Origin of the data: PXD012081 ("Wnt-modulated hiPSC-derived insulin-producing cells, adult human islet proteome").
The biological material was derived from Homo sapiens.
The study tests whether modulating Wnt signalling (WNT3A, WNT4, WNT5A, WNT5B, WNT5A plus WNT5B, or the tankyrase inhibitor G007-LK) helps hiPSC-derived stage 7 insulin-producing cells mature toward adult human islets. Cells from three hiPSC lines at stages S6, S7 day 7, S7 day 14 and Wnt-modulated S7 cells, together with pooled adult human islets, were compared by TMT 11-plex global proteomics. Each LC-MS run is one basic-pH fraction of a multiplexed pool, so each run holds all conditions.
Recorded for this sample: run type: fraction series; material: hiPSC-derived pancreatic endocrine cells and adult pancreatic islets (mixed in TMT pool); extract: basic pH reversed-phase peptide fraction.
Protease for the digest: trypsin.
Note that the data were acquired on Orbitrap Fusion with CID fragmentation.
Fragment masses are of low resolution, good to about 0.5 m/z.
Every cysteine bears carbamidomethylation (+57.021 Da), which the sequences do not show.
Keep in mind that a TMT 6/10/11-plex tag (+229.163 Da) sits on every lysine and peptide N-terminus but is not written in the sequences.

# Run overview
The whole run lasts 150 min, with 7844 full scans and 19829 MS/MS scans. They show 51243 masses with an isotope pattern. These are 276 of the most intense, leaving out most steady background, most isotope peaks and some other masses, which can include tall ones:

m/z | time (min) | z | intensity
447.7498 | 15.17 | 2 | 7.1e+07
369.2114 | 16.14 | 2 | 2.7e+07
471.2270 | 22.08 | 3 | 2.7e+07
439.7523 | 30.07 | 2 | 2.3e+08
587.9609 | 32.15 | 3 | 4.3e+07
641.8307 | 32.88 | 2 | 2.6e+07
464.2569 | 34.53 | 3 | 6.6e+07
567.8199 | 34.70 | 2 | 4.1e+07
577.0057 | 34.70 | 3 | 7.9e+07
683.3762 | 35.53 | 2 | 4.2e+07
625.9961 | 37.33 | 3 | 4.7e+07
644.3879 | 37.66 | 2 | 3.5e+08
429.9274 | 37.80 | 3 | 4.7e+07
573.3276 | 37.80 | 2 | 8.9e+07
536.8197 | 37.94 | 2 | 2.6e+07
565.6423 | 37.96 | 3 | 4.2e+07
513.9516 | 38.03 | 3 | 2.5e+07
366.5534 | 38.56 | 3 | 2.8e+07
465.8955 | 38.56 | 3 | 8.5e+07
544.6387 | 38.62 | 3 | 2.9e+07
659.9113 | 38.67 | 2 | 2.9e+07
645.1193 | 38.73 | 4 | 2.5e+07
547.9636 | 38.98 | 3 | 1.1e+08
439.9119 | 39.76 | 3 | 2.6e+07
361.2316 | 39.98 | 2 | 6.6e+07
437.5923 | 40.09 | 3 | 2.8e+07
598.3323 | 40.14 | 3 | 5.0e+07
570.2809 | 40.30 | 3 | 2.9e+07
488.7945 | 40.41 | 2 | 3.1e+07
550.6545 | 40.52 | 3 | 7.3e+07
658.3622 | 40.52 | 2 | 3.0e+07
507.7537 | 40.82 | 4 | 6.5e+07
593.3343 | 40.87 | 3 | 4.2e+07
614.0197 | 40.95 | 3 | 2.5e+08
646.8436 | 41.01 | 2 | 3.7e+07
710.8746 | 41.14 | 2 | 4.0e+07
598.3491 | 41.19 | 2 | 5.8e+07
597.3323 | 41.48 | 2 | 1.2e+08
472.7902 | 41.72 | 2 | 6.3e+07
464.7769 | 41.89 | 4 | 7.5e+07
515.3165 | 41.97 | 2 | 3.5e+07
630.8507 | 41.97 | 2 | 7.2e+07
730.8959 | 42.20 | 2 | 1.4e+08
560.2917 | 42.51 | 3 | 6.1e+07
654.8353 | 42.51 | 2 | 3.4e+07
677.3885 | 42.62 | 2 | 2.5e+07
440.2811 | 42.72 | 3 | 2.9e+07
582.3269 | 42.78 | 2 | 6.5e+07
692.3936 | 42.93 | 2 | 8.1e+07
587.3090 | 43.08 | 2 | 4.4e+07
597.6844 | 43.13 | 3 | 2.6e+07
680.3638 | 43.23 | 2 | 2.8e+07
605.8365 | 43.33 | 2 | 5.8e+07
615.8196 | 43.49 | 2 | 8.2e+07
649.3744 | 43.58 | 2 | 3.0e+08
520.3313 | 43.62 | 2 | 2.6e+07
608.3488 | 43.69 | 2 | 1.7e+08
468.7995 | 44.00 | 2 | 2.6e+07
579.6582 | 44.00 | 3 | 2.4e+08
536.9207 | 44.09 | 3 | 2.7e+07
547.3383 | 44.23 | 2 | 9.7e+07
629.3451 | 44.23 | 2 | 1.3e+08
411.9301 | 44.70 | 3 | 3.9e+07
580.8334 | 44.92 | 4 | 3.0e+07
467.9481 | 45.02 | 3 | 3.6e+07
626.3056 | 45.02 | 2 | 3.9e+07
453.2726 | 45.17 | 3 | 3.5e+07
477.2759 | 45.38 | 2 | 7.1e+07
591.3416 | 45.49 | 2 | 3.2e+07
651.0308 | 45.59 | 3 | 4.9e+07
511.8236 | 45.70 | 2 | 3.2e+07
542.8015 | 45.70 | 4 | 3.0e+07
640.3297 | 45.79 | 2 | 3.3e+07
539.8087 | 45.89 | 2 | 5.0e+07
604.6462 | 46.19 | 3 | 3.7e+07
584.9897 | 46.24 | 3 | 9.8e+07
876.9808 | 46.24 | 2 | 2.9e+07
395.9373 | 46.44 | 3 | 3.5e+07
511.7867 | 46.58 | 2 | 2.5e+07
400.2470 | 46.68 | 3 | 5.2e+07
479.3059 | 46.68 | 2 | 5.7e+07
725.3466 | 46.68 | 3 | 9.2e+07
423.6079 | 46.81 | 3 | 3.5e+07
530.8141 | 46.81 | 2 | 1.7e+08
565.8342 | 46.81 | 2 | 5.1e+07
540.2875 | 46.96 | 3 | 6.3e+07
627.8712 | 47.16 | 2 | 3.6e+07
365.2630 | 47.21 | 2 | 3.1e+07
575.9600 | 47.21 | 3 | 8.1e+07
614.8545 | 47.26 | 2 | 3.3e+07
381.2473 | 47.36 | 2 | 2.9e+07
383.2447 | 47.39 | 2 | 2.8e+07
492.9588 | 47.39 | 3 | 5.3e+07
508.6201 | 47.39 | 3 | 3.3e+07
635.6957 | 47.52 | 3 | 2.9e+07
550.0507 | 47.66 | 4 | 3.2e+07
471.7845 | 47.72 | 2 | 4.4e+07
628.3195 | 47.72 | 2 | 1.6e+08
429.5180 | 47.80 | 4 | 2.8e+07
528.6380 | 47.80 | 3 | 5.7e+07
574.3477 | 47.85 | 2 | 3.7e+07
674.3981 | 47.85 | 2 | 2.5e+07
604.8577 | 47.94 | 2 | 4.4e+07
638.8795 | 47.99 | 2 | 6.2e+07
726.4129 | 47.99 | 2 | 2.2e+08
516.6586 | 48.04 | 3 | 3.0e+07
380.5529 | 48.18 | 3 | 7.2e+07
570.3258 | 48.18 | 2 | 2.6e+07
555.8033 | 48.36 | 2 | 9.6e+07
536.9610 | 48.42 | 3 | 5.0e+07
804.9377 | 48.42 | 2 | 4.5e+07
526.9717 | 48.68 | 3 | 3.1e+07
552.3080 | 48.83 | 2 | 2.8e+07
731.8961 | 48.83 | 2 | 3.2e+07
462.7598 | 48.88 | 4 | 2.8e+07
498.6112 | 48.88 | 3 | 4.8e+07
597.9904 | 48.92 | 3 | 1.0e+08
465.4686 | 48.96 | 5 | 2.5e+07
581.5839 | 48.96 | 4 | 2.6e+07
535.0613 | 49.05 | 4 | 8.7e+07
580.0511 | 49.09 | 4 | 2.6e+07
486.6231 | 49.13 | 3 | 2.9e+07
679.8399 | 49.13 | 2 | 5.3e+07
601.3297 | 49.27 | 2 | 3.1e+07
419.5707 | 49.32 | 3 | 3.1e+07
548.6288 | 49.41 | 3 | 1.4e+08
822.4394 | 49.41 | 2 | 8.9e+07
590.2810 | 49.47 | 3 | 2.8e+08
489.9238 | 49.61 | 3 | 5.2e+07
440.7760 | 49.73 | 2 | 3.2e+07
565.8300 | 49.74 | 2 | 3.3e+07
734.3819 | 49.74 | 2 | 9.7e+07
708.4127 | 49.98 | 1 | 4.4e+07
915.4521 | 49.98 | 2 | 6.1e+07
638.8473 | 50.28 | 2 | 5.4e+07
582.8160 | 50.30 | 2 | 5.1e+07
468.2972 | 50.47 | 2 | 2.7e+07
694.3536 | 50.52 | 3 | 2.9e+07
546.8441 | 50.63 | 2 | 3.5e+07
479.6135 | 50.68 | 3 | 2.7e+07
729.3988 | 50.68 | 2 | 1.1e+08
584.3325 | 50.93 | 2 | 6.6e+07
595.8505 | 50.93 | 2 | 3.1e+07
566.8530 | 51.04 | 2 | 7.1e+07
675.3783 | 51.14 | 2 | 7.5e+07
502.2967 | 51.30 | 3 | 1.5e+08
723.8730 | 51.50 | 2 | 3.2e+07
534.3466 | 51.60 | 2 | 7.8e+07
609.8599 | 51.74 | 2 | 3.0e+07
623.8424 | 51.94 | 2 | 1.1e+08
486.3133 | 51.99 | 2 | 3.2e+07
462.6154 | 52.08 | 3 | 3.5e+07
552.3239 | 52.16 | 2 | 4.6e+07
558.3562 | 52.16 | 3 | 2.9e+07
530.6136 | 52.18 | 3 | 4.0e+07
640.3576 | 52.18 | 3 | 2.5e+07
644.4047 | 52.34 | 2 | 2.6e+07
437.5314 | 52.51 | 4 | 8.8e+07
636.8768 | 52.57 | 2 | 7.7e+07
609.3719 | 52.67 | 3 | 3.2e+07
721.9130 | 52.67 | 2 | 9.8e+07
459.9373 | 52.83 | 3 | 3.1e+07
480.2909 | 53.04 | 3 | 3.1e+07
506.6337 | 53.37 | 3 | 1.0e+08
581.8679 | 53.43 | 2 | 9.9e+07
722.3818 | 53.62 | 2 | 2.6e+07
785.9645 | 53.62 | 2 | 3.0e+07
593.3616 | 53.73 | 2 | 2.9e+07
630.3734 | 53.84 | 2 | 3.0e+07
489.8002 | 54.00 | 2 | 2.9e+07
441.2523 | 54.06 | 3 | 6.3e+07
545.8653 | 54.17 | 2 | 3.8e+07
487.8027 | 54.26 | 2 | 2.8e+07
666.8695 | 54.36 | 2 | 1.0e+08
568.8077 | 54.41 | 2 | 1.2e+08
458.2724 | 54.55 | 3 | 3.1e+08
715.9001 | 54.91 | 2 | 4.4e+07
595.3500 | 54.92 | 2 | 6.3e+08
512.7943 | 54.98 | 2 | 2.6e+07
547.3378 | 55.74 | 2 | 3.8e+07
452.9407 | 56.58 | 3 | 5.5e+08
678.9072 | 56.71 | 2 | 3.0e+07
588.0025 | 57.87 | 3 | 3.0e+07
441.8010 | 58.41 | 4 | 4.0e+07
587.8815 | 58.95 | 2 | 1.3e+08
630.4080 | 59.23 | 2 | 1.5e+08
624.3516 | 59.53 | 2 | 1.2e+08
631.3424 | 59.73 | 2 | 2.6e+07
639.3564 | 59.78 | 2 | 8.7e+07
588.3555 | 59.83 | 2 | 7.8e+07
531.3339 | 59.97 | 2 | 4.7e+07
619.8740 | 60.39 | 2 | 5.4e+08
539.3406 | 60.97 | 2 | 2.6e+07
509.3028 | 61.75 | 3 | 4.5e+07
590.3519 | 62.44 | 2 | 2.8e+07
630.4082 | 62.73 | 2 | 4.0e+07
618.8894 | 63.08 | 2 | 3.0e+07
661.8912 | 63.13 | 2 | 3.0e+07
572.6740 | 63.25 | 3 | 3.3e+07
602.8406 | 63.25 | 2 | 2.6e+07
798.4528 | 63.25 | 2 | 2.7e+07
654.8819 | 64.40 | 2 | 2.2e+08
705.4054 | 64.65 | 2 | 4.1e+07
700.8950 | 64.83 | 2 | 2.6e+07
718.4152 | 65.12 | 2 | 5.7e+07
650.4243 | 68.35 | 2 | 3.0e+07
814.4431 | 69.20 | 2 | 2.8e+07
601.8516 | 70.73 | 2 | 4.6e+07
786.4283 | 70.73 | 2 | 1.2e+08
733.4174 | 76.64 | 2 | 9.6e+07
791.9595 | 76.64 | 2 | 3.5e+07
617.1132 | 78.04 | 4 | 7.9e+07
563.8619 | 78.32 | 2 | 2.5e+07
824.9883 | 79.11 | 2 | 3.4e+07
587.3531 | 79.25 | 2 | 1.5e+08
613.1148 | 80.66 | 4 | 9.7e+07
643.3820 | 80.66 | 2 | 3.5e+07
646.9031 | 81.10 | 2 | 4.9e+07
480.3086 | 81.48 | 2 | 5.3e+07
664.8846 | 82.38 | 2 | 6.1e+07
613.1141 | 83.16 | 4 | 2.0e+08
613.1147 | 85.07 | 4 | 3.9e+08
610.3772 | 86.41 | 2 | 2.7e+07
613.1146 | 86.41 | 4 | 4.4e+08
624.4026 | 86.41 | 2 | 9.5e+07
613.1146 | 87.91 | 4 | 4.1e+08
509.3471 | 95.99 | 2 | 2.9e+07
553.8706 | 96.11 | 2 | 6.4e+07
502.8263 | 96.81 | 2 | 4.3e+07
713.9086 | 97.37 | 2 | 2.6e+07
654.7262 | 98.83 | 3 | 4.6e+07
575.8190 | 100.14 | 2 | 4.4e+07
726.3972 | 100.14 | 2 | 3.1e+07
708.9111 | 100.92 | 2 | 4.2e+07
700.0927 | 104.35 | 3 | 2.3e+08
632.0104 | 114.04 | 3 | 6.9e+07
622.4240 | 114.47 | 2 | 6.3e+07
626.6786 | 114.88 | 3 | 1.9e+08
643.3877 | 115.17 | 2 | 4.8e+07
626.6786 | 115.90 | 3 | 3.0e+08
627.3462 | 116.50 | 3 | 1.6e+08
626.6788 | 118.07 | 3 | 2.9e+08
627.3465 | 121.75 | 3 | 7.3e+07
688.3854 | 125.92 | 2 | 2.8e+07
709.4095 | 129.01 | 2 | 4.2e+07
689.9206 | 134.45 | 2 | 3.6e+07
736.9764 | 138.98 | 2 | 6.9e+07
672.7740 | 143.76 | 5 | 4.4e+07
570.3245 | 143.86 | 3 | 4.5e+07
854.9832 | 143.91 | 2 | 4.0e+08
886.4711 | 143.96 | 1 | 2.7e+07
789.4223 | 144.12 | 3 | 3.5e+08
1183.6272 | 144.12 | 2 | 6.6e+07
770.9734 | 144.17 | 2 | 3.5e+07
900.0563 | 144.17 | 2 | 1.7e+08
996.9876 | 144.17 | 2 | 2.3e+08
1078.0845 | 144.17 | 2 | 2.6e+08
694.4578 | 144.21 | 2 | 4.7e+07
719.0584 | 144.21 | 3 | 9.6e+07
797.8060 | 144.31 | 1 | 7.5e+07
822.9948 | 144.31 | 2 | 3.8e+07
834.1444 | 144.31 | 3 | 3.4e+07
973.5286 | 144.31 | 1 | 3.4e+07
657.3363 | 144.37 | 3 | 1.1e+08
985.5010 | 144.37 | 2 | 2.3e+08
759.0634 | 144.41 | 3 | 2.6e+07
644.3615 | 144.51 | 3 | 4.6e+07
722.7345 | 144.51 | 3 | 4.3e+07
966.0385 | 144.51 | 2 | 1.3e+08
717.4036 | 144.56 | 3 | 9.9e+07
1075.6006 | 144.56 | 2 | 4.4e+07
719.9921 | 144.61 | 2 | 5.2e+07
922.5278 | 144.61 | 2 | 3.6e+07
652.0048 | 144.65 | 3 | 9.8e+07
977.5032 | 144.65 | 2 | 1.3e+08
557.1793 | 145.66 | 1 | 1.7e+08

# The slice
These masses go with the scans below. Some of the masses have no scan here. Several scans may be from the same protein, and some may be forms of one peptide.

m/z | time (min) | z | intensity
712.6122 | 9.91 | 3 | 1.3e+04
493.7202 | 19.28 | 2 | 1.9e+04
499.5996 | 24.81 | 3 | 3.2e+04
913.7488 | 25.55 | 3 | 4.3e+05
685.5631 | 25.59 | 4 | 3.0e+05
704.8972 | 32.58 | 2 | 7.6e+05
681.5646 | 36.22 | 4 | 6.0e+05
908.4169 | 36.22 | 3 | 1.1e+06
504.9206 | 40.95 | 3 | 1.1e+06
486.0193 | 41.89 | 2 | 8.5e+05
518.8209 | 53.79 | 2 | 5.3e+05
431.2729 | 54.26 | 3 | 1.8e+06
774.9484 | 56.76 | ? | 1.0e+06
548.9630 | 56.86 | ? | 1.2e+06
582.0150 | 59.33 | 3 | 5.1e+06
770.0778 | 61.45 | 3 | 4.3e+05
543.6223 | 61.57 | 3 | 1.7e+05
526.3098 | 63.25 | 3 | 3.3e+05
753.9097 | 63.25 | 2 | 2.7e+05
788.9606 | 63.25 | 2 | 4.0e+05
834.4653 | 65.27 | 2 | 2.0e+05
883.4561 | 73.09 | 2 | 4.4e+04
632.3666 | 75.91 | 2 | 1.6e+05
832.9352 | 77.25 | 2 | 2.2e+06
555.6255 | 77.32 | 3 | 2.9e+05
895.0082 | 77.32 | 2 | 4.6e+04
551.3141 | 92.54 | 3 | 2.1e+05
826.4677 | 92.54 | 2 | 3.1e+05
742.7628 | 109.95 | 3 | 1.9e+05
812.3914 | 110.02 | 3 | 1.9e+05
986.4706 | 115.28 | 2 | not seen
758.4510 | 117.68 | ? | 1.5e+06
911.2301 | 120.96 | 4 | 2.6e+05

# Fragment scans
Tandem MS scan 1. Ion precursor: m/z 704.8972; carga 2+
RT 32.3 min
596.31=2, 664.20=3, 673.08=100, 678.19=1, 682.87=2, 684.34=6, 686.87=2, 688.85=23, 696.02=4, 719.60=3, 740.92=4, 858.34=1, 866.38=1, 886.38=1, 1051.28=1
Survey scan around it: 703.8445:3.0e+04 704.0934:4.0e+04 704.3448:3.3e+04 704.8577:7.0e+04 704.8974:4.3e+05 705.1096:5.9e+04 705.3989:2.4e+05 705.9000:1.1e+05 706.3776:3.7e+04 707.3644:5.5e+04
Explained peaks: 696.02 -> precursor-H2O++, 886.38 -> b6+
Rank 1: QGQETIM(+15.99)K
Match confidence: 0.90
Not ruled out: none found
From: Sialate O-acetylesterase (SIAE, Q9HAT2)

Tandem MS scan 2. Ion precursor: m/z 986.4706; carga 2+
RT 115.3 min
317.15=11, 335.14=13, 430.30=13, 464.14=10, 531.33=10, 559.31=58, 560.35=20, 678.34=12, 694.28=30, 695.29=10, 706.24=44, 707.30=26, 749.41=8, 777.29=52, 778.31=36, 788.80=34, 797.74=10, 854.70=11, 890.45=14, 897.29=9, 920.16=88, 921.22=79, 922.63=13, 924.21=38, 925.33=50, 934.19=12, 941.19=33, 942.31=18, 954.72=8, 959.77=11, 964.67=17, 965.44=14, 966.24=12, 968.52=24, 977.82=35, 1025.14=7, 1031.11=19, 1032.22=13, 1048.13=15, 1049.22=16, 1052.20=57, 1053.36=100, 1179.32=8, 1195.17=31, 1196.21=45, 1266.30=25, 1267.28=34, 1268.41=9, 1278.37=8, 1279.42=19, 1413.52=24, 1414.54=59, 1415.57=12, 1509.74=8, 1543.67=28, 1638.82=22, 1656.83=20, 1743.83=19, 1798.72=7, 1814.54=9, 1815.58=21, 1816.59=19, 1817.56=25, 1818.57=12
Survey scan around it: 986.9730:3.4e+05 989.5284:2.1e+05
Explained peaks: 920.16 -> y7+, 559.31 -> b3+, 1052.20 -> b7+, 777.29 -> b5+, 706.24 -> b4+, 924.21 -> b6+, 1195.17 -> y9+, 694.28 -> y5+, 1266.30 -> y10+, 1413.52 -> y11+, 560.35 -> b3+ isotope, 1048.13 -> y8+, 430.30 -> b2+, 335.14 -> y2+, 678.34 -> a4+, 317.15 -> b1+, 531.33 -> a3+, 464.14 -> y3+, 695.29 -> y5+ isotope, 1278.37 -> b9+, 749.41 -> a5+
Rank 1: SLEFAFQPETEECR
Match confidence: 0.99
Not ruled out: none found
From: FRAS1-related extracellular matrix protein 2 (FREM2, Q5SZK8)

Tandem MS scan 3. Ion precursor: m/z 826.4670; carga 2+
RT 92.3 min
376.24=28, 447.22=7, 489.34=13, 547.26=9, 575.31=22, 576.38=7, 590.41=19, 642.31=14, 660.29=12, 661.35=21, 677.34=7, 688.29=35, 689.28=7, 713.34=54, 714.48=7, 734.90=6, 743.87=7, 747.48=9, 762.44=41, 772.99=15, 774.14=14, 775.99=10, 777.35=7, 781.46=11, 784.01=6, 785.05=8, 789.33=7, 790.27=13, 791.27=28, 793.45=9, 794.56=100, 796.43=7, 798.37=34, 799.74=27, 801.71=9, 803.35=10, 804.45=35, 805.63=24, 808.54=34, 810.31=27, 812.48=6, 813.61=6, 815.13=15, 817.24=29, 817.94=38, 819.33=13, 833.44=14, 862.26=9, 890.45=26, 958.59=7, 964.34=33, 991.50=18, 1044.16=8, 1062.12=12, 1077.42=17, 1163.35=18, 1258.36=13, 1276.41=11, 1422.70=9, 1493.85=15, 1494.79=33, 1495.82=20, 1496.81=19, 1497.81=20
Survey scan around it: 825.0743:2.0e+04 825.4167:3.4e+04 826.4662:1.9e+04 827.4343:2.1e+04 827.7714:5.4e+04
Explained peaks: 762.44 -> y5+, 688.29 -> b4+, 964.34 -> y7+, 817.24 -> precursor-H2O++, 376.24 -> y1+, 890.45 -> b6+, 575.31 -> b3+, 661.35 -> y4+, 590.41 -> y3+, 991.50 -> b7+, 833.44 -> y6+, 489.34 -> y2+, 819.33 -> b5+, 660.29 -> a4+, 547.26 -> a3+, 689.28 -> b4+ isotope, 576.38 -> b3+ isotope, 447.22 -> b2+
Rank 1: GCQLMATATLK
Match confidence: 0.99
Not ruled out: none found
From: Serine/threonine-protein kinase MRCK beta (CDC42BPB, Q9Y5S2)

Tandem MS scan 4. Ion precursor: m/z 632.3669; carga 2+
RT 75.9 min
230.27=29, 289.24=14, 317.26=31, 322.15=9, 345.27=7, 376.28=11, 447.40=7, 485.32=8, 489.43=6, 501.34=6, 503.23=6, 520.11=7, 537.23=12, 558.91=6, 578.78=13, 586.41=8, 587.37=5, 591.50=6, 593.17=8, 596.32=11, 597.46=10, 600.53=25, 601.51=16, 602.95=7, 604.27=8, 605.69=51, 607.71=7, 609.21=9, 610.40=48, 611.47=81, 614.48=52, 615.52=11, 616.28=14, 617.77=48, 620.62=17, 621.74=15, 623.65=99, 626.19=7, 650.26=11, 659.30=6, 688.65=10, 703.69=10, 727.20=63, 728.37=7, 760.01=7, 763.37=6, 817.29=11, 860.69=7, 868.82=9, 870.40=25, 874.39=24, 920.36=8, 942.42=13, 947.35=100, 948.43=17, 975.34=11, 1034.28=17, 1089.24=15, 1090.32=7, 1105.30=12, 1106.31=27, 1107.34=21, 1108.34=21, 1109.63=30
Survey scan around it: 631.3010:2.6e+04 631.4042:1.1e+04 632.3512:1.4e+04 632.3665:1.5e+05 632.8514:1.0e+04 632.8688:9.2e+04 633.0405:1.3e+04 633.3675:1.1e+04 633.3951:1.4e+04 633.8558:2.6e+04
Explained peaks: 947.35 -> y8+, 623.65 -> precursor-H2O++, 727.20 -> b5+, 614.48 -> b4+, 317.26 -> b1+, 874.39 -> b6+, 948.43 -> y8+ isotope, 289.24 -> y2+ or a1+, 537.23 -> y4+, 975.34 -> b7+, 650.26 -> y5+, 596.32 -> b4-H2O+, 615.52 -> b4+ isotope, 520.11 -> y4-NH3+, 728.37 -> b5+ isotope, 501.34 -> b3+, 763.37 -> y6+
Rank 1: SPSLIFTNR
Match confidence: 0.99
Not ruled out: none found
From: Low-density lipoprotein receptor-related protein 8 (LRP8, Q14114)

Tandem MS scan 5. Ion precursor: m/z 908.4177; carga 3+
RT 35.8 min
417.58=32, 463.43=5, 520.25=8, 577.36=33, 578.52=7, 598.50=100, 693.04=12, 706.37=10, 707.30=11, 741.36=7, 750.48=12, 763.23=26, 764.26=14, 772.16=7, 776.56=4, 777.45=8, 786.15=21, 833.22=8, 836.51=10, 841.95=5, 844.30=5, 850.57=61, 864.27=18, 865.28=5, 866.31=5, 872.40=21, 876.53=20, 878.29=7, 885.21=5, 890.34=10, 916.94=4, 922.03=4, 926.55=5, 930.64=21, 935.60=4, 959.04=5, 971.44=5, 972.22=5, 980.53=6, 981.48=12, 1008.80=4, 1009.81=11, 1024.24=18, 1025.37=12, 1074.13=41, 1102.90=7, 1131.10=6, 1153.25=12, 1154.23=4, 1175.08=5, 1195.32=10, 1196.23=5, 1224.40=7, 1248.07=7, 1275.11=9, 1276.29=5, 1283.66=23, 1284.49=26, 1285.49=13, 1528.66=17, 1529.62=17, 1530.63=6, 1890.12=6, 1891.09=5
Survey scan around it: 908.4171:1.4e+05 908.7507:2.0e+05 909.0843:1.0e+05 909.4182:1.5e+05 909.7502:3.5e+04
Explained peaks: 598.50 -> b6++, 850.57 -> b11++, 1074.13 -> b15++, 577.36 -> y9++ or y4+, 417.58 -> b3++, 763.23 -> y6+, 786.15 -> b10++, 930.64 -> b12++, 1024.24 -> y8+, 864.27 -> y7+, 1528.66 -> y13+, 1529.62 -> y13+ isotope, 764.26 -> y6+ isotope, 1153.25 -> y9+, 1025.37 -> y8+ isotope, 750.48 -> b9++, 707.30 -> b8++, 1009.81 -> b14++, 706.37 -> y5+, 1195.32 -> b6+, 833.22 -> b3+, 520.25 -> y3+, 741.36 -> b9-H2O++, 1224.40 -> y10+, 1131.10 -> b17++, 865.28 -> y7+ isotope, 1196.23 -> b6+ isotope, 1154.23 -> y9+ isotope
Rank 1: MKDCSN(+0.98)GCSAECTGEGGSK
Match confidence: 0.90
Not ruled out: none found
From: Branched-chain-amino-acid aminotransferase, cytosolic (BCAT1, P54687)

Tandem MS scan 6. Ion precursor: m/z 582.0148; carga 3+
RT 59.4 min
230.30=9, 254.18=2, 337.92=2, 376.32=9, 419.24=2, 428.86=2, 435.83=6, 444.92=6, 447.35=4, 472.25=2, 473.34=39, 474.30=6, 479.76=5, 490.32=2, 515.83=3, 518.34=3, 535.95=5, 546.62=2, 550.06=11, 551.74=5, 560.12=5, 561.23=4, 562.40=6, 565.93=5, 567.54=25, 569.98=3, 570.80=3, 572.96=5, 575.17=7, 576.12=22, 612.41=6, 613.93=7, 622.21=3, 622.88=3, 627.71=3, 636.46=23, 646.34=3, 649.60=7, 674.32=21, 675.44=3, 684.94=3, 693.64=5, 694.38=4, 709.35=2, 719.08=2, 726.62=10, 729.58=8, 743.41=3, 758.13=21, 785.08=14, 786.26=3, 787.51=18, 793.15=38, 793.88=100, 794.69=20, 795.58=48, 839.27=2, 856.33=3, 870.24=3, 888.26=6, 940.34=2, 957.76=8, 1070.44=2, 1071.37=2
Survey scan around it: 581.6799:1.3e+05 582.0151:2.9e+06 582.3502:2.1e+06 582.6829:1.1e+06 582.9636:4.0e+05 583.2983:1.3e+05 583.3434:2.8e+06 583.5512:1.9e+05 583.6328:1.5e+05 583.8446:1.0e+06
Explained peaks: 576.12 -> precursor-H2O+++, 674.32 -> b4+, 787.51 -> b5+, 376.32 -> y1+, 444.92 -> b6++, 535.95 -> y7++, 743.41 -> y4+, 428.86 -> y5++
Rank 1: FPSLLTLTEHK
Match confidence: 0.90
Not ruled out: none found
From: Zinc finger protein 521 (ZNF521, Q96K83) (or a close relative)

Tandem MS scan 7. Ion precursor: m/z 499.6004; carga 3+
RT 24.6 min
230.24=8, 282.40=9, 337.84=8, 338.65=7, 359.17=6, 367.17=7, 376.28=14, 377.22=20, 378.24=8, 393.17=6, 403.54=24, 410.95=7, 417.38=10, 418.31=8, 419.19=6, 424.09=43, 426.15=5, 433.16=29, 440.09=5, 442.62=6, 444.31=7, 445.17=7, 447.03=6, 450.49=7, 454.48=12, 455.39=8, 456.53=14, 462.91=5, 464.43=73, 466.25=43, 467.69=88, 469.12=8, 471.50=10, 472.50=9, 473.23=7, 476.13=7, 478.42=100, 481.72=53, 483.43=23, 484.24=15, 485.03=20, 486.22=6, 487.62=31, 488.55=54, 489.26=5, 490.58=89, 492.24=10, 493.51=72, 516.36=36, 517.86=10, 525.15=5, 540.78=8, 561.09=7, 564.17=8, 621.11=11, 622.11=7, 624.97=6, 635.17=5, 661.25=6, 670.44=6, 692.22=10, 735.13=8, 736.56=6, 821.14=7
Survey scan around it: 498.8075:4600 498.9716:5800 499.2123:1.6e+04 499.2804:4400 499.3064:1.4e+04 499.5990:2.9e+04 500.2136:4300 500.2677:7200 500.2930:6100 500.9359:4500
Explained peaks: 467.69 -> y7++ or b6++, 493.51 -> precursor-H2O+++, 466.25 -> b2+, 516.36 -> y8++, 403.54 -> b5++, 417.38 -> y3+, 692.22 -> y5+, 540.78 -> b7++, 564.17 -> y4+, 367.17 -> b1+
Rank 1: HVPLEQM(+15.99)QNR
Match confidence: 0.90
Not ruled out: none found
From: Aminoacyl tRNA synthase complex-interacting multifunctional protein 1 (AIMP1, Q12904)

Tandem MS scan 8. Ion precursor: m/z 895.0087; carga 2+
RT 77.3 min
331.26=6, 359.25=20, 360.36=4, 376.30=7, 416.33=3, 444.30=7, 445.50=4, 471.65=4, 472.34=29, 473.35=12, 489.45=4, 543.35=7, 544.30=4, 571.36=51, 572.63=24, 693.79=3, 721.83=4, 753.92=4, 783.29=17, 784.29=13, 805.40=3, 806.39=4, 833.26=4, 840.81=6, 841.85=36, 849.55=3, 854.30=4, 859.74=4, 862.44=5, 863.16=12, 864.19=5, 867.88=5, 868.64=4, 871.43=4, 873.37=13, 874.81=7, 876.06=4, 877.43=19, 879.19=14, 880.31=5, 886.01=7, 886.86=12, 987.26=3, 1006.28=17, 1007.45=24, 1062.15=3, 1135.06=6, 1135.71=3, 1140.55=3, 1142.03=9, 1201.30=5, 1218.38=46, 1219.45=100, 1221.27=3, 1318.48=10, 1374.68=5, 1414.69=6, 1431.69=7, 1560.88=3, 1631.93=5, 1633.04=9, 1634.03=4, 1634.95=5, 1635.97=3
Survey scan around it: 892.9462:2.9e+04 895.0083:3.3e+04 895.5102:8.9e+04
Explained peaks: 571.36 -> b3+, 472.34 -> b2+, 359.25 -> b1+, 783.29 -> b5+, 886.86 -> precursor-NH3++, 473.35 -> b2+ isotope, 886.01 -> precursor-H2O++, 376.30 -> y1+, 543.35 -> a3+, 444.30 -> a2+, 331.26 -> a1+, 360.36 -> b1+ isotope, 489.45 -> y2+, 805.40 -> y5+
Rank 1: ELVPDSNSTQLK
Match confidence: 0.99
Not ruled out: none found
From: Zinc finger protein 521 (ZNF521, Q96K83)

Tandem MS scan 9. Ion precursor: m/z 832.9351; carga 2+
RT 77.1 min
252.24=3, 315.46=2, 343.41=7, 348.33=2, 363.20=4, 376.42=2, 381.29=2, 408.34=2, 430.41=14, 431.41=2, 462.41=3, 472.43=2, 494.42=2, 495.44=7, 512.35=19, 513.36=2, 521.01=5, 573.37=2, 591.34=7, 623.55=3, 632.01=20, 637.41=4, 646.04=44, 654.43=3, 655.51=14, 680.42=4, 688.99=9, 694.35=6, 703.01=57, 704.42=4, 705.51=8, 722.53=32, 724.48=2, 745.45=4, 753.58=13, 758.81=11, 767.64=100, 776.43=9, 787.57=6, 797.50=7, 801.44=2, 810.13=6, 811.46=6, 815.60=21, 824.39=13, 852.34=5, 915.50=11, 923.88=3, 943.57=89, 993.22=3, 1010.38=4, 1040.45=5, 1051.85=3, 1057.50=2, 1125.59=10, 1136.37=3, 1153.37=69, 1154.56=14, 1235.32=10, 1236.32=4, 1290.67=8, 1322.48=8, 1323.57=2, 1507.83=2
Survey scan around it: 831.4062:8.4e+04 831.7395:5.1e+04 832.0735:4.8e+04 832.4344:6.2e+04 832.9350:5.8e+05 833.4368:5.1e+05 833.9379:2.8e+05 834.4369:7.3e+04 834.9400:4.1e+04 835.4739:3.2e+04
Explained peaks: 767.64 -> b11++, 943.57 -> b6+, 703.01 -> b10++, 646.04 -> b9++, 722.53 -> y6+, 815.60 -> b5+, 512.35 -> y4+, 655.51 -> b4+, 430.41 -> b2+, 915.50 -> a6+, 1125.59 -> a8+, 1290.67 -> b9+, 705.51 -> y6-NH3+, 495.44 -> y4-NH3+, 797.50 -> b5-H2O+, 343.41 -> b1+, 787.57 -> a5+, 1040.45 -> b7+, 637.41 -> b4-H2O+, 704.42 -> y6-H2O+, 494.42 -> y4-H2O+, 513.36 -> y4+ isotope, 315.46 -> a1+, 431.41 -> b2+ isotope
Rank 1: LSPQCQPLHNEL
Match confidence: 0.99
Not ruled out: none found
From: N-sulphoglucosamine sulphohydrolase (SGSH, P51688)

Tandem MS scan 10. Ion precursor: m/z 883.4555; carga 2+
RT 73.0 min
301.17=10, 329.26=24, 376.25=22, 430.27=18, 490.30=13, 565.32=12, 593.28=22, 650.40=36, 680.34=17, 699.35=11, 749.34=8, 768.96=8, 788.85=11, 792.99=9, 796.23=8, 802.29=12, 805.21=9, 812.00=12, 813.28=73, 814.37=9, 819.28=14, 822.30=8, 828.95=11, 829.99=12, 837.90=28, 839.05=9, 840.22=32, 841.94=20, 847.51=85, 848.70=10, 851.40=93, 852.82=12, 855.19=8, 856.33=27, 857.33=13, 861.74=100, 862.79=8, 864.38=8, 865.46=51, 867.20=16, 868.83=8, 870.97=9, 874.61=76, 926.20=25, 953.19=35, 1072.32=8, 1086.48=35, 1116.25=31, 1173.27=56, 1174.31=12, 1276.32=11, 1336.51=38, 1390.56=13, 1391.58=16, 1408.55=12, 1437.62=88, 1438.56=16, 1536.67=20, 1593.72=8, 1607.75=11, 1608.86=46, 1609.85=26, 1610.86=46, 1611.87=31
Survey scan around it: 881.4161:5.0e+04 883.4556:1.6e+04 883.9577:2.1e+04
Explained peaks: 1437.62 -> y9+, 874.61 -> precursor-H2O++, 813.28 -> y4+, 1173.27 -> y7+, 1336.51 -> y8+, 650.40 -> y3+, 953.19 -> b6+, 1086.48 -> y6+, 840.22 -> b5+, 1116.25 -> b7+, 926.20 -> y5+, 329.26 -> b1+, 376.25 -> y1+, 593.28 -> b3+, 430.27 -> b2+, 680.34 -> b4+, 1438.56 -> y9+ isotope, 490.30 -> y2+, 1390.56 -> b9+, 1174.31 -> y7+ isotope, 565.32 -> a3+, 1276.32 -> b8+, 301.17 -> a1+, 814.37 -> y4+ isotope, 822.30 -> b5-H2O+, 796.23 -> y4-NH3+
Rank 1: VTYSCIYCNK
Match confidence: 0.99
Not ruled out: none found
From: Zinc finger protein 521 (ZNF521, Q96K83)

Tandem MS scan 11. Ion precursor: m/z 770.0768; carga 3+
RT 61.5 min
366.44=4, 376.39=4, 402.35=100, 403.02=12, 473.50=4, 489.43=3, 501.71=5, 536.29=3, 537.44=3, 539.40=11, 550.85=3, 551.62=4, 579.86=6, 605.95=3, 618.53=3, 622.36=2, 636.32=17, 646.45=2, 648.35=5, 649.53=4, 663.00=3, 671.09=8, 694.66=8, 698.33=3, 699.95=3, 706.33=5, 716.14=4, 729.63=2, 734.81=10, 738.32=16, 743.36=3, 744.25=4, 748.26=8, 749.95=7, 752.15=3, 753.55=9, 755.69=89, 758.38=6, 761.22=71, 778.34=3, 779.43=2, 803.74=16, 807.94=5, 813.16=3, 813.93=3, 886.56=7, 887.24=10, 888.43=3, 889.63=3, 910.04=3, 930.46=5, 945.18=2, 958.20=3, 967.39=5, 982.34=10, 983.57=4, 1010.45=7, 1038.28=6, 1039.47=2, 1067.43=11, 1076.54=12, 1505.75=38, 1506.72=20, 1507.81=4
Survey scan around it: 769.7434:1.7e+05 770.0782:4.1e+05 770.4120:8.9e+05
Explained peaks: 402.35 -> b3++, 1505.75 -> y15+, 1506.72 -> y15+ isotope, 636.32 -> b8++, 803.74 -> b3+, 1067.43 -> b17++, 753.55 -> y15++, 694.66 -> y6+, 807.94 -> b12++, 699.95 -> b10++
Rank 1: KTDPPSADAGTDYVGISR
Match confidence: 0.90
Not ruled out: none found
From: FRAS1-related extracellular matrix protein 2 (FREM2, Q5SZK8)

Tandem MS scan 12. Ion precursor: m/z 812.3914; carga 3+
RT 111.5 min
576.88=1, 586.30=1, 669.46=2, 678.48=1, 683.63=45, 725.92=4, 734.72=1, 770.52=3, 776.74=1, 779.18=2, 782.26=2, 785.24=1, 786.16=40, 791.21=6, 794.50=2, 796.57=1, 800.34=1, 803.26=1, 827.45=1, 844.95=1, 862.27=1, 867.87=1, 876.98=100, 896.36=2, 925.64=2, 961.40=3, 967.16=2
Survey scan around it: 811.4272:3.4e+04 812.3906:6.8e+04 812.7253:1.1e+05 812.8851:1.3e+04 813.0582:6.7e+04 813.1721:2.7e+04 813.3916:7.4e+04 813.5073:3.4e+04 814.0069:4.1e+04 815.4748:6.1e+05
Explained peaks: 876.98 -> b14++, 725.92 -> b11-H2O++, 961.40 -> b7+, 770.52 -> b12++, 669.46 -> b10-H2O++, 896.36 -> y8+
Rank 1: EMSADVVCM(+15.99)SLANVPPGEQR
Match confidence: 0.75
Not ruled out: EM(+15.99)SADVVCMSLANVPPGEQR, probability 0.15
The doubt is over which residue is modified.
From: Splicing factor 3B subunit 3 (SF3B3, Q15393)

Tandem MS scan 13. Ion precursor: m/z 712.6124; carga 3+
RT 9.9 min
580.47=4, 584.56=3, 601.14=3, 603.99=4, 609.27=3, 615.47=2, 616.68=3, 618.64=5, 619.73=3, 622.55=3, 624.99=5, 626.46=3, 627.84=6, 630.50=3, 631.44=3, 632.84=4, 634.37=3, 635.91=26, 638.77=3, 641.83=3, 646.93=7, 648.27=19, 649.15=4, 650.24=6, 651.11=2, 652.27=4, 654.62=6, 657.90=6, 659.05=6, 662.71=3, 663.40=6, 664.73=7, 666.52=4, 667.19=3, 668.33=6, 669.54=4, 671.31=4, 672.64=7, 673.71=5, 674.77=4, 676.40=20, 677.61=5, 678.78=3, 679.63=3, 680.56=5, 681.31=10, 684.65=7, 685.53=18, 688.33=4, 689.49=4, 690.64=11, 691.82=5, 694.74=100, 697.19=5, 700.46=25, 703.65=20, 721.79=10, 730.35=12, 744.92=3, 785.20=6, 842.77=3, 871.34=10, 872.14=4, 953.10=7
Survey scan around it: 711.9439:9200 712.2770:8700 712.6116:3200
Explained peaks: none
Rank 1: no confident match

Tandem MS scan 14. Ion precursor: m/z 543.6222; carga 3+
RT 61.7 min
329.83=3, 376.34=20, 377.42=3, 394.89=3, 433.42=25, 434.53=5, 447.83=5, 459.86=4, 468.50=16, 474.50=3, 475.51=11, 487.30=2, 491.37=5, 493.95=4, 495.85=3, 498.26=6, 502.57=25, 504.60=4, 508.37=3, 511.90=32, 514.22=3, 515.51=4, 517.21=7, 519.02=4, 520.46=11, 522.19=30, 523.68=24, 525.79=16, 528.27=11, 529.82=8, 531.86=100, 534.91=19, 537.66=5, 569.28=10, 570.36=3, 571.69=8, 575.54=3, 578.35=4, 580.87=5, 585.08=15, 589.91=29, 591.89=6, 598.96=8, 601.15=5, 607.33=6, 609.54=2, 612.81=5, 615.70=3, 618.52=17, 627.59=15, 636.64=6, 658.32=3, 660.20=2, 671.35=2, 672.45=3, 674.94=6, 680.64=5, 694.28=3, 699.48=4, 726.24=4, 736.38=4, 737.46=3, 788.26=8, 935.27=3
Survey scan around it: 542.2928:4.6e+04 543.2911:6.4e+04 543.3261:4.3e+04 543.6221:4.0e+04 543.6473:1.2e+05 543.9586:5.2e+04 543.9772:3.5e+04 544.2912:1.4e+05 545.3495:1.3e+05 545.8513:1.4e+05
Explained peaks: 511.90 -> b7++, 589.91 -> b9-H2O++, 433.42 -> y2+, 376.34 -> y1+, 618.52 -> b10-H2O++, 468.50 -> b6++, 627.59 -> b10++, 520.46 -> y3+, 788.26 -> b5+, 607.33 -> y4+, 434.53 -> y2+ isotope, 377.42 -> y1+ isotope
Rank 1: DSLDQFSSSGK
Match confidence: 0.99
Not ruled out: none found
From: Pleckstrin homology domain-containing family H member 3 (PLEKHH3, Q7Z736)

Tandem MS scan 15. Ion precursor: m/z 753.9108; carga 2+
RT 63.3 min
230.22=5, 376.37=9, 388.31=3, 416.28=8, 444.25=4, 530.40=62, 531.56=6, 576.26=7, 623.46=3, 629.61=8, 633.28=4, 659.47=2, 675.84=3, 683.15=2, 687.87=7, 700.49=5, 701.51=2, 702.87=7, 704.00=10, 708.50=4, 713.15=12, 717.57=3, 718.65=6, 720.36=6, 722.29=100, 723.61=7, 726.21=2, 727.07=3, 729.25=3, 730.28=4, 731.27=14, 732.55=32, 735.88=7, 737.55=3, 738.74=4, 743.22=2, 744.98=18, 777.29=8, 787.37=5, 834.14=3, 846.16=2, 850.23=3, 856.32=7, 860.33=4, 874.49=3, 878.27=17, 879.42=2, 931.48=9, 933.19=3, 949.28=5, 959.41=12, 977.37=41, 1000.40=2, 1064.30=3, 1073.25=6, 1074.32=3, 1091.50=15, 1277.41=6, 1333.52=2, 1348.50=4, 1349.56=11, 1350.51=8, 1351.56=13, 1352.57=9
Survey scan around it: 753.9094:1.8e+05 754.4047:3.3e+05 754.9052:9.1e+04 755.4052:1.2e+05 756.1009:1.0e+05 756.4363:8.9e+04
Explained peaks: 530.40 -> y3+, 977.37 -> b7+, 744.98 -> precursor-H2O++, 878.27 -> b6+, 1091.50 -> y9+, 959.41 -> b7-H2O+, 931.48 -> y8+, 376.37 -> y1+, 777.29 -> b5+, 856.32 -> y7-H2O+, 576.26 -> b2+, 720.36 -> b4+, 531.56 -> y3+ isotope, 787.37 -> y6+, 633.28 -> b3+, 860.33 -> b6-H2O+, 730.28 -> y5+, 874.49 -> y7+, 388.31 -> a1+, 879.42 -> b6+ isotope
Rank 1: WCGSGTVPGK
Match confidence: 0.99
Not ruled out: none found
From: Platelet-derived growth factor C (PDGFC, Q9NRA1)

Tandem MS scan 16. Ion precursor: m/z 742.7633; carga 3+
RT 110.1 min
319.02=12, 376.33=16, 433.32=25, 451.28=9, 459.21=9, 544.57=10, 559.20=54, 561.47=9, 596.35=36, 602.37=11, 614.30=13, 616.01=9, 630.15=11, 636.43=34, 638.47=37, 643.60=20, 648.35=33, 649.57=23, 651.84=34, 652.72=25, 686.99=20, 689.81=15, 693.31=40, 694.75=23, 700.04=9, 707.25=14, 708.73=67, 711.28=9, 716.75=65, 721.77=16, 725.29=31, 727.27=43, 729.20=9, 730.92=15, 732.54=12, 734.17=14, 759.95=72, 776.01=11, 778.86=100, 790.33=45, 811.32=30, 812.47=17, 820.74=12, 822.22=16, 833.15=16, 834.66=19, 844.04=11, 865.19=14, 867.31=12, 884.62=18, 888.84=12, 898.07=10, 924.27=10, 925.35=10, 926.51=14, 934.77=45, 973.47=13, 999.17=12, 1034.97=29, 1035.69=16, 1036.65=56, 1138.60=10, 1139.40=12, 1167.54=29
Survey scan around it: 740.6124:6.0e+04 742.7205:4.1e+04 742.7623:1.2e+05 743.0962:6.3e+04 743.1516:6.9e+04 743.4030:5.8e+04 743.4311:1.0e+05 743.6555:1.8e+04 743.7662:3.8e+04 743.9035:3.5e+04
Explained peaks: 708.73 -> b8++, 559.20 -> b3+ or b6++, 934.77 -> y12++, 790.33 -> b9++, 651.84 -> b7++, 648.35 -> y4+, 811.32 -> y5+, 433.32 -> y2+, 834.66 -> y10++, 812.47 -> y5+ isotope, 376.33 -> y1+, 924.27 -> y6+, 561.47 -> y3+
Rank 1: ESLKAEWLYSQGK
Match confidence: 0.99
Not ruled out: none found
From: Centrosomal protein of 97 kDa (CEP97, Q8IW35)

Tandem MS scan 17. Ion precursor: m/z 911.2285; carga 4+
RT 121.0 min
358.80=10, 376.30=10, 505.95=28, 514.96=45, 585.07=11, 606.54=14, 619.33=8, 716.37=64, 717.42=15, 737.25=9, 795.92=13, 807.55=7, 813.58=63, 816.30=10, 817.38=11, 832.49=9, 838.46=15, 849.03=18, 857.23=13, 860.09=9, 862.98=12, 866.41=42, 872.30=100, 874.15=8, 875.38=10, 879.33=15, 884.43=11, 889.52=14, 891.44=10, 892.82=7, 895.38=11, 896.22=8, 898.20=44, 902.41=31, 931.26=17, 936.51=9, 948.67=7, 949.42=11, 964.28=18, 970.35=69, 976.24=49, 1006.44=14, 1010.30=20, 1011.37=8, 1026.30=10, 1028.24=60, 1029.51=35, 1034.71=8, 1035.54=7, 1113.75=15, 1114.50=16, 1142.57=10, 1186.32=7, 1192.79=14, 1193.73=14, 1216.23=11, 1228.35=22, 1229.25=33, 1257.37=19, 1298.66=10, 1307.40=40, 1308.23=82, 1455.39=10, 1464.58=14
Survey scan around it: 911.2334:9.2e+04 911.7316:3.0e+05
Explained peaks: 716.37 -> y5+, 1028.24 -> y9+, 1307.40 -> b22++, 505.95 -> b2+, 1228.35 -> b20++, 1010.30 -> y9-H2O+, 1257.37 -> y12+, 849.03 -> b11++, 964.28 -> y20-H2O++, 931.26 -> y8+, 1113.75 -> b17++, 717.42 -> y5+ isotope, 1192.79 -> b19++, 857.23 -> y7-NH3+, 884.43 -> b12++, 817.38 -> y6+, 1298.66 -> b22-H2O++, 1142.57 -> b18++, 1011.37 -> y9-H2O+ isotope, 874.15 -> y7+, 1034.71 -> b15++, 948.67 -> b13++
Rank 1: IYISNTFSPSKAEGDSAGTAGTPGGTPAGDK
Match confidence: 0.99
Not ruled out: none found
From: SWI/SNF-related matrix-associated actin-dependent regulator of chromatin subfamily D member 2 (SMARCD2, Q92925)

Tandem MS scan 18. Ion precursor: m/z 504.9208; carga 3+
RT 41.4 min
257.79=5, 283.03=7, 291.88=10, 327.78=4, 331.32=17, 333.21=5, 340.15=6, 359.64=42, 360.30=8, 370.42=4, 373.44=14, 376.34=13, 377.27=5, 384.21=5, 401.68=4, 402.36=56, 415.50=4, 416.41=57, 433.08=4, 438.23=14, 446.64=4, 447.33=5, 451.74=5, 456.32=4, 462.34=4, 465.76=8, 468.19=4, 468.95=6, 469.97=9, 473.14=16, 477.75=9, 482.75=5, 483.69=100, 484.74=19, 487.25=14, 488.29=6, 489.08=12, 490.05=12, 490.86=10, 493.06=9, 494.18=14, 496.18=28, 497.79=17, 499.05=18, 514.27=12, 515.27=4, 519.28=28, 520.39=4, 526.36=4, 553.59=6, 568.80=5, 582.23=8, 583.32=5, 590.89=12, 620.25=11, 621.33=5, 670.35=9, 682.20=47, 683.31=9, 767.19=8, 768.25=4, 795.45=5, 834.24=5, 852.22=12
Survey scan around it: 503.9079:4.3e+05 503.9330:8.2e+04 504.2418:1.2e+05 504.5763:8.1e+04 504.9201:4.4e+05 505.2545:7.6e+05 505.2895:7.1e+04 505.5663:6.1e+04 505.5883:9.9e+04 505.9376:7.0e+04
Explained peaks: 416.41 -> b5++, 682.20 -> y6+, 359.64 -> b4++, 519.28 -> y5+, 496.18 -> b2-H2O+, 499.05 -> precursor-H2O+++, 497.79 -> b6++, 331.32 -> b3++, 852.22 -> y8+, 514.27 -> b2+, 590.89 -> b8++, 683.31 -> y6+ isotope, 333.21 -> y3+, 568.80 -> y10++, 795.45 -> y7+, 520.39 -> y5+ isotope, 515.27 -> b2+ isotope, 526.36 -> b7++
Rank 1: FHM(+15.99)GLYGETGR
Match confidence: 0.99
Not ruled out: none found
From: Testis-expressed protein 264 (TEX264, Q9Y6I9)

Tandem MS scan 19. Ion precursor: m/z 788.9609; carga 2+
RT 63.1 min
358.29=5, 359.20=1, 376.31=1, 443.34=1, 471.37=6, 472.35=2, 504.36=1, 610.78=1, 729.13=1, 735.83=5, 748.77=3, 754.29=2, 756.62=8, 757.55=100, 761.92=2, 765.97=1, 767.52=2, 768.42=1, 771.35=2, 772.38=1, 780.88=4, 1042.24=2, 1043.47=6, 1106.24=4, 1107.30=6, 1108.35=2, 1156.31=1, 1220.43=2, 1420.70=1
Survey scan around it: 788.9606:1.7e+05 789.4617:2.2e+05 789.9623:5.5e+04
Explained peaks: 471.37 -> b2+, 472.35 -> b2+ isotope, 376.31 -> y1+, 504.36 -> y2+, 443.34 -> a2+
Rank 1: QLPGSM(+15.99)TIQK
Match confidence: 0.90
Not ruled out: none found
From: Tubulin-specific chaperone E (TBCE, Q15813)

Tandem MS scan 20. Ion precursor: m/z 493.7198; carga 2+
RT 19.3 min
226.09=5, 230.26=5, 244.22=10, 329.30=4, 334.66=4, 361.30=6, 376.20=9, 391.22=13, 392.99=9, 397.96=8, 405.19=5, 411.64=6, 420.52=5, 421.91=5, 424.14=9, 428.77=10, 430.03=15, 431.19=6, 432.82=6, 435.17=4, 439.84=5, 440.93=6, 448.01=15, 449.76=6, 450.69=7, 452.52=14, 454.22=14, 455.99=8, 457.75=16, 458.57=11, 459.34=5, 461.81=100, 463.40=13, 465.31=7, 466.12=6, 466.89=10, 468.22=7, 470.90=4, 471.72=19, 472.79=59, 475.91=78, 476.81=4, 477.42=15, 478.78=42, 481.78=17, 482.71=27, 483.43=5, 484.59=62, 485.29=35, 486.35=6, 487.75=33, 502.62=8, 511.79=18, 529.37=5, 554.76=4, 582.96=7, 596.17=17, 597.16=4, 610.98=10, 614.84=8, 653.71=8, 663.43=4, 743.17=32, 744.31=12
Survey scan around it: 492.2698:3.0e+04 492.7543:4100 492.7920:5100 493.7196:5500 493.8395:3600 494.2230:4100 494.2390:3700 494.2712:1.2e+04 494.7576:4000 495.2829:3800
Explained peaks: none
Rank 1: unidentified

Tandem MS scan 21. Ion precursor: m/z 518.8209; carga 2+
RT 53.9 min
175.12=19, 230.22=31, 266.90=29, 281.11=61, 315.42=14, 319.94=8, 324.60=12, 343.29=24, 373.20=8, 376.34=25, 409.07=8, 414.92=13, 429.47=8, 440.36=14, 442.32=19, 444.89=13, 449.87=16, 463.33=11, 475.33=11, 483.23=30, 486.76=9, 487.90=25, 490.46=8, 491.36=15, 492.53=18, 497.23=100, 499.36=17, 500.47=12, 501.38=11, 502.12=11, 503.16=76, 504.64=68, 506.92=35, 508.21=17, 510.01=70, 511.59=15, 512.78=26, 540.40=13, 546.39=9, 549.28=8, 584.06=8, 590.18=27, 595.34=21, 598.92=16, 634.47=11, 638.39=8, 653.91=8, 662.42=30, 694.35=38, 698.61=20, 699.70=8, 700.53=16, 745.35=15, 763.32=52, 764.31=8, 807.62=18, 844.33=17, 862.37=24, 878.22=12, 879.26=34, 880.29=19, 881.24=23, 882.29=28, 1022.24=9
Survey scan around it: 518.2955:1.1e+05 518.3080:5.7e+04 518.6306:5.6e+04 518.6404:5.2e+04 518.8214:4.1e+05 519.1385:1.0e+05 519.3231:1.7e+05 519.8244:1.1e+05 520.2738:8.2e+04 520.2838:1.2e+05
Explained peaks: 510.01 -> precursor-H2O++, 763.32 -> b5+, 694.35 -> y6+, 662.42 -> b4+, 862.37 -> b6+, 343.29 -> b1+, 595.34 -> y5+, 175.12 -> y1+, 442.32 -> b2+, 499.36 -> b3+, 745.35 -> b5-H2O+, 764.31 -> b5+ isotope
Rank 1: LVGYTVR
Match confidence: 0.98
Not ruled out: none found
From: ATP-dependent RNA helicase DHX33 (DHX33, Q9H6R0)

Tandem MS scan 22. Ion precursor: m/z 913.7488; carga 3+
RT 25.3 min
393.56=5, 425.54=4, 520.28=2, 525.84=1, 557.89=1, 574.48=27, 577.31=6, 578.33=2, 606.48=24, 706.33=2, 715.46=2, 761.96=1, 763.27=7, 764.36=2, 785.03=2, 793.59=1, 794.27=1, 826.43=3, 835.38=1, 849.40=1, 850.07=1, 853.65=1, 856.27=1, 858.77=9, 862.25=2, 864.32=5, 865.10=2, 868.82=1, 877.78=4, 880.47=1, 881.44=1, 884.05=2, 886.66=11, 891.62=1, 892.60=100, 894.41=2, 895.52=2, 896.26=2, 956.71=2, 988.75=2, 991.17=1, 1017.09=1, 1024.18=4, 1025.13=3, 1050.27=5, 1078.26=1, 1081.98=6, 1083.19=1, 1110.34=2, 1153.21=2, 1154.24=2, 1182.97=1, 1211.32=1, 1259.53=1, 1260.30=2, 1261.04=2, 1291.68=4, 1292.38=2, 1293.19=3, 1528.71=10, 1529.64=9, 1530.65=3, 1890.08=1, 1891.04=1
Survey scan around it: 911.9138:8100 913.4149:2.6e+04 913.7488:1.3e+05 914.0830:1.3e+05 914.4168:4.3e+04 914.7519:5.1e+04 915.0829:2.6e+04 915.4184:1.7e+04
Against scan 5, the neutral mass is about 15.99 Da heavier. Shared peaks include scan 5's y3+, y6+, y7+, y8+ and y13+. Moved by the same mass, divided by the ion's charge: that scan's b6++ to 606.48, b11++ to 858.77, b15++ to 1081.98.
Explained peaks: 606.48 -> b6++, 1528.71 -> y13+, 1529.64 -> y13+ isotope, 858.77 -> b11++, 763.27 -> y6+, 1081.98 -> b15++, 864.32 -> y7+, 1024.18 -> y8+, 1025.13 -> y8+ isotope, 988.75 -> b13++, 520.28 -> y3+, 764.36 -> y6+ isotope
Rank 1: M(+15.99)KDCSN(+0.98)GCSAECTGEGGSK
Match confidence: 0.95
Not ruled out: none found
From: Branched-chain-amino-acid aminotransferase, cytosolic (BCAT1, P54687)

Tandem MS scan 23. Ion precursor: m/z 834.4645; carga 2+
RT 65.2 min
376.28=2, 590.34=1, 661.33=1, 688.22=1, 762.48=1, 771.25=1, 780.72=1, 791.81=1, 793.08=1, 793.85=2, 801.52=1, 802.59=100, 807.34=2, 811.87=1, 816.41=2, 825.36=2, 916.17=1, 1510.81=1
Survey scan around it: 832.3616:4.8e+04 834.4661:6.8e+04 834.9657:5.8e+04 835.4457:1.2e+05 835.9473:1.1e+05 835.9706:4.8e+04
Relative to scan 3, the neutral mass is about 16.00 Da heavier. The peaks in common include scan 3's y1+, y3+ and y4+.
Explained peaks: 825.36 -> precursor-H2O++, 376.28 -> y1+, 661.33 -> y4+, 590.34 -> y3+
Rank 1: GCQLM(+15.99)ATATLK
Match confidence: 0.90
Not ruled out: none found
From: Serine/threonine-protein kinase MRCK beta (CDC42BPB, Q9Y5S2)

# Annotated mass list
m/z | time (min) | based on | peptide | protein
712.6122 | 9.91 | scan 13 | unknown | -
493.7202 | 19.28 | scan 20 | unknown | -
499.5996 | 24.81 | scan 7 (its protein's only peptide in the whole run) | HVPLEQM(+15.99)QNR | AIMP1 (rests on one peptide)
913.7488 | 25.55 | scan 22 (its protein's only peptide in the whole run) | M(+15.99)KDCSN(+0.98)GCSAECTGEGGSK | BCAT1 (rests on one peptide)
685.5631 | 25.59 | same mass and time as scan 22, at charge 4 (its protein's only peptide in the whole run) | M(+15.99)KDCSN(+0.98)GCSAECTGEGGSK | BCAT1 (rests on one peptide)
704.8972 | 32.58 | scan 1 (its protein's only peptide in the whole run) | QGQETIM(+15.99)K | SIAE (rests on one peptide)
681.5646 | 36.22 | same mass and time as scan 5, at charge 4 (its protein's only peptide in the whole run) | MKDCSN(+0.98)GCSAECTGEGGSK | BCAT1 (rests on one peptide)
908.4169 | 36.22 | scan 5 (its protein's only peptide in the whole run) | MKDCSN(+0.98)GCSAECTGEGGSK | BCAT1 (rests on one peptide)
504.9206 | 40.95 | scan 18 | FHM(+15.99)GLYGETGR | TEX264
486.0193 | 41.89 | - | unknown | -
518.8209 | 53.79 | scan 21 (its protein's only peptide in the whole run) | LVGYTVR | DHX33 (rests on one peptide)
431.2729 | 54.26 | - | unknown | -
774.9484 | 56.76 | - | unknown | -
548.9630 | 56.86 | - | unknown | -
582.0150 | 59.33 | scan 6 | FPSLLTLTEHK | ZNF521 (or a close relative)
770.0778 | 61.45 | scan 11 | KTDPPSADAGTDYVGISR | FREM2
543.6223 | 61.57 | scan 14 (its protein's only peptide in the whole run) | DSLDQFSSSGK | PLEKHH3 (rests on one peptide)
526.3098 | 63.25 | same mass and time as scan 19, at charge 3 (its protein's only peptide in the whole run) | QLPGSM(+15.99)TIQK | TBCE (rests on one peptide)
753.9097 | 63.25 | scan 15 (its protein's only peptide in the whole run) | WCGSGTVPGK | PDGFC (rests on one peptide)
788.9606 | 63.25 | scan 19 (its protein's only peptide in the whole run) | QLPGSM(+15.99)TIQK | TBCE (rests on one peptide)
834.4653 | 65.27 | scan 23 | GCQLM(+15.99)ATATLK | CDC42BPB
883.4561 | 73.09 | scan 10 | VTYSCIYCNK | ZNF521
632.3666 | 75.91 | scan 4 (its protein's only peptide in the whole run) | SPSLIFTNR | LRP8 (rests on one peptide)
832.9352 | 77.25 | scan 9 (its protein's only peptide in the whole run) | LSPQCQPLHNEL | SGSH (rests on one peptide)
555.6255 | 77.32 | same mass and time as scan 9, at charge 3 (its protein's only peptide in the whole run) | LSPQCQPLHNEL | SGSH (rests on one peptide)
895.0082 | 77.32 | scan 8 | ELVPDSNSTQLK | ZNF521
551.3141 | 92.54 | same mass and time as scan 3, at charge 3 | GCQLMATATLK | CDC42BPB
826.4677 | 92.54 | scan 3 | GCQLMATATLK | CDC42BPB
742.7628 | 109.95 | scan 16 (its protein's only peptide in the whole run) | ESLKAEWLYSQGK | CEP97 (rests on one peptide)
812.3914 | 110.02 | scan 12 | EMSADVVCM(+15.99)SLANVPPGEQR (site uncertain) | SF3B3
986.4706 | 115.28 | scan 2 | SLEFAFQPETEECR | FREM2
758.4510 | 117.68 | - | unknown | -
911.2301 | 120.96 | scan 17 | IYISNTFSPSKAEGDSAGTAGTPGGTPAGDK | SMARCD2

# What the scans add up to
- Scans 2 and 11: 2 peptides of FRAS1-related extracellular matrix protein 2 (FREM2, Q5SZK8). These scans cover residues 204-217 and 2049-2066 of its 3169 residues.
- Scans 6, 8 and 10: 3 peptides of Zinc finger protein 521 (ZNF521, Q96K83). These scans cover residues 403-412, 968-978 and 1163-1174 of its 1311 residues. 1 of the peptides could also come from a close relative.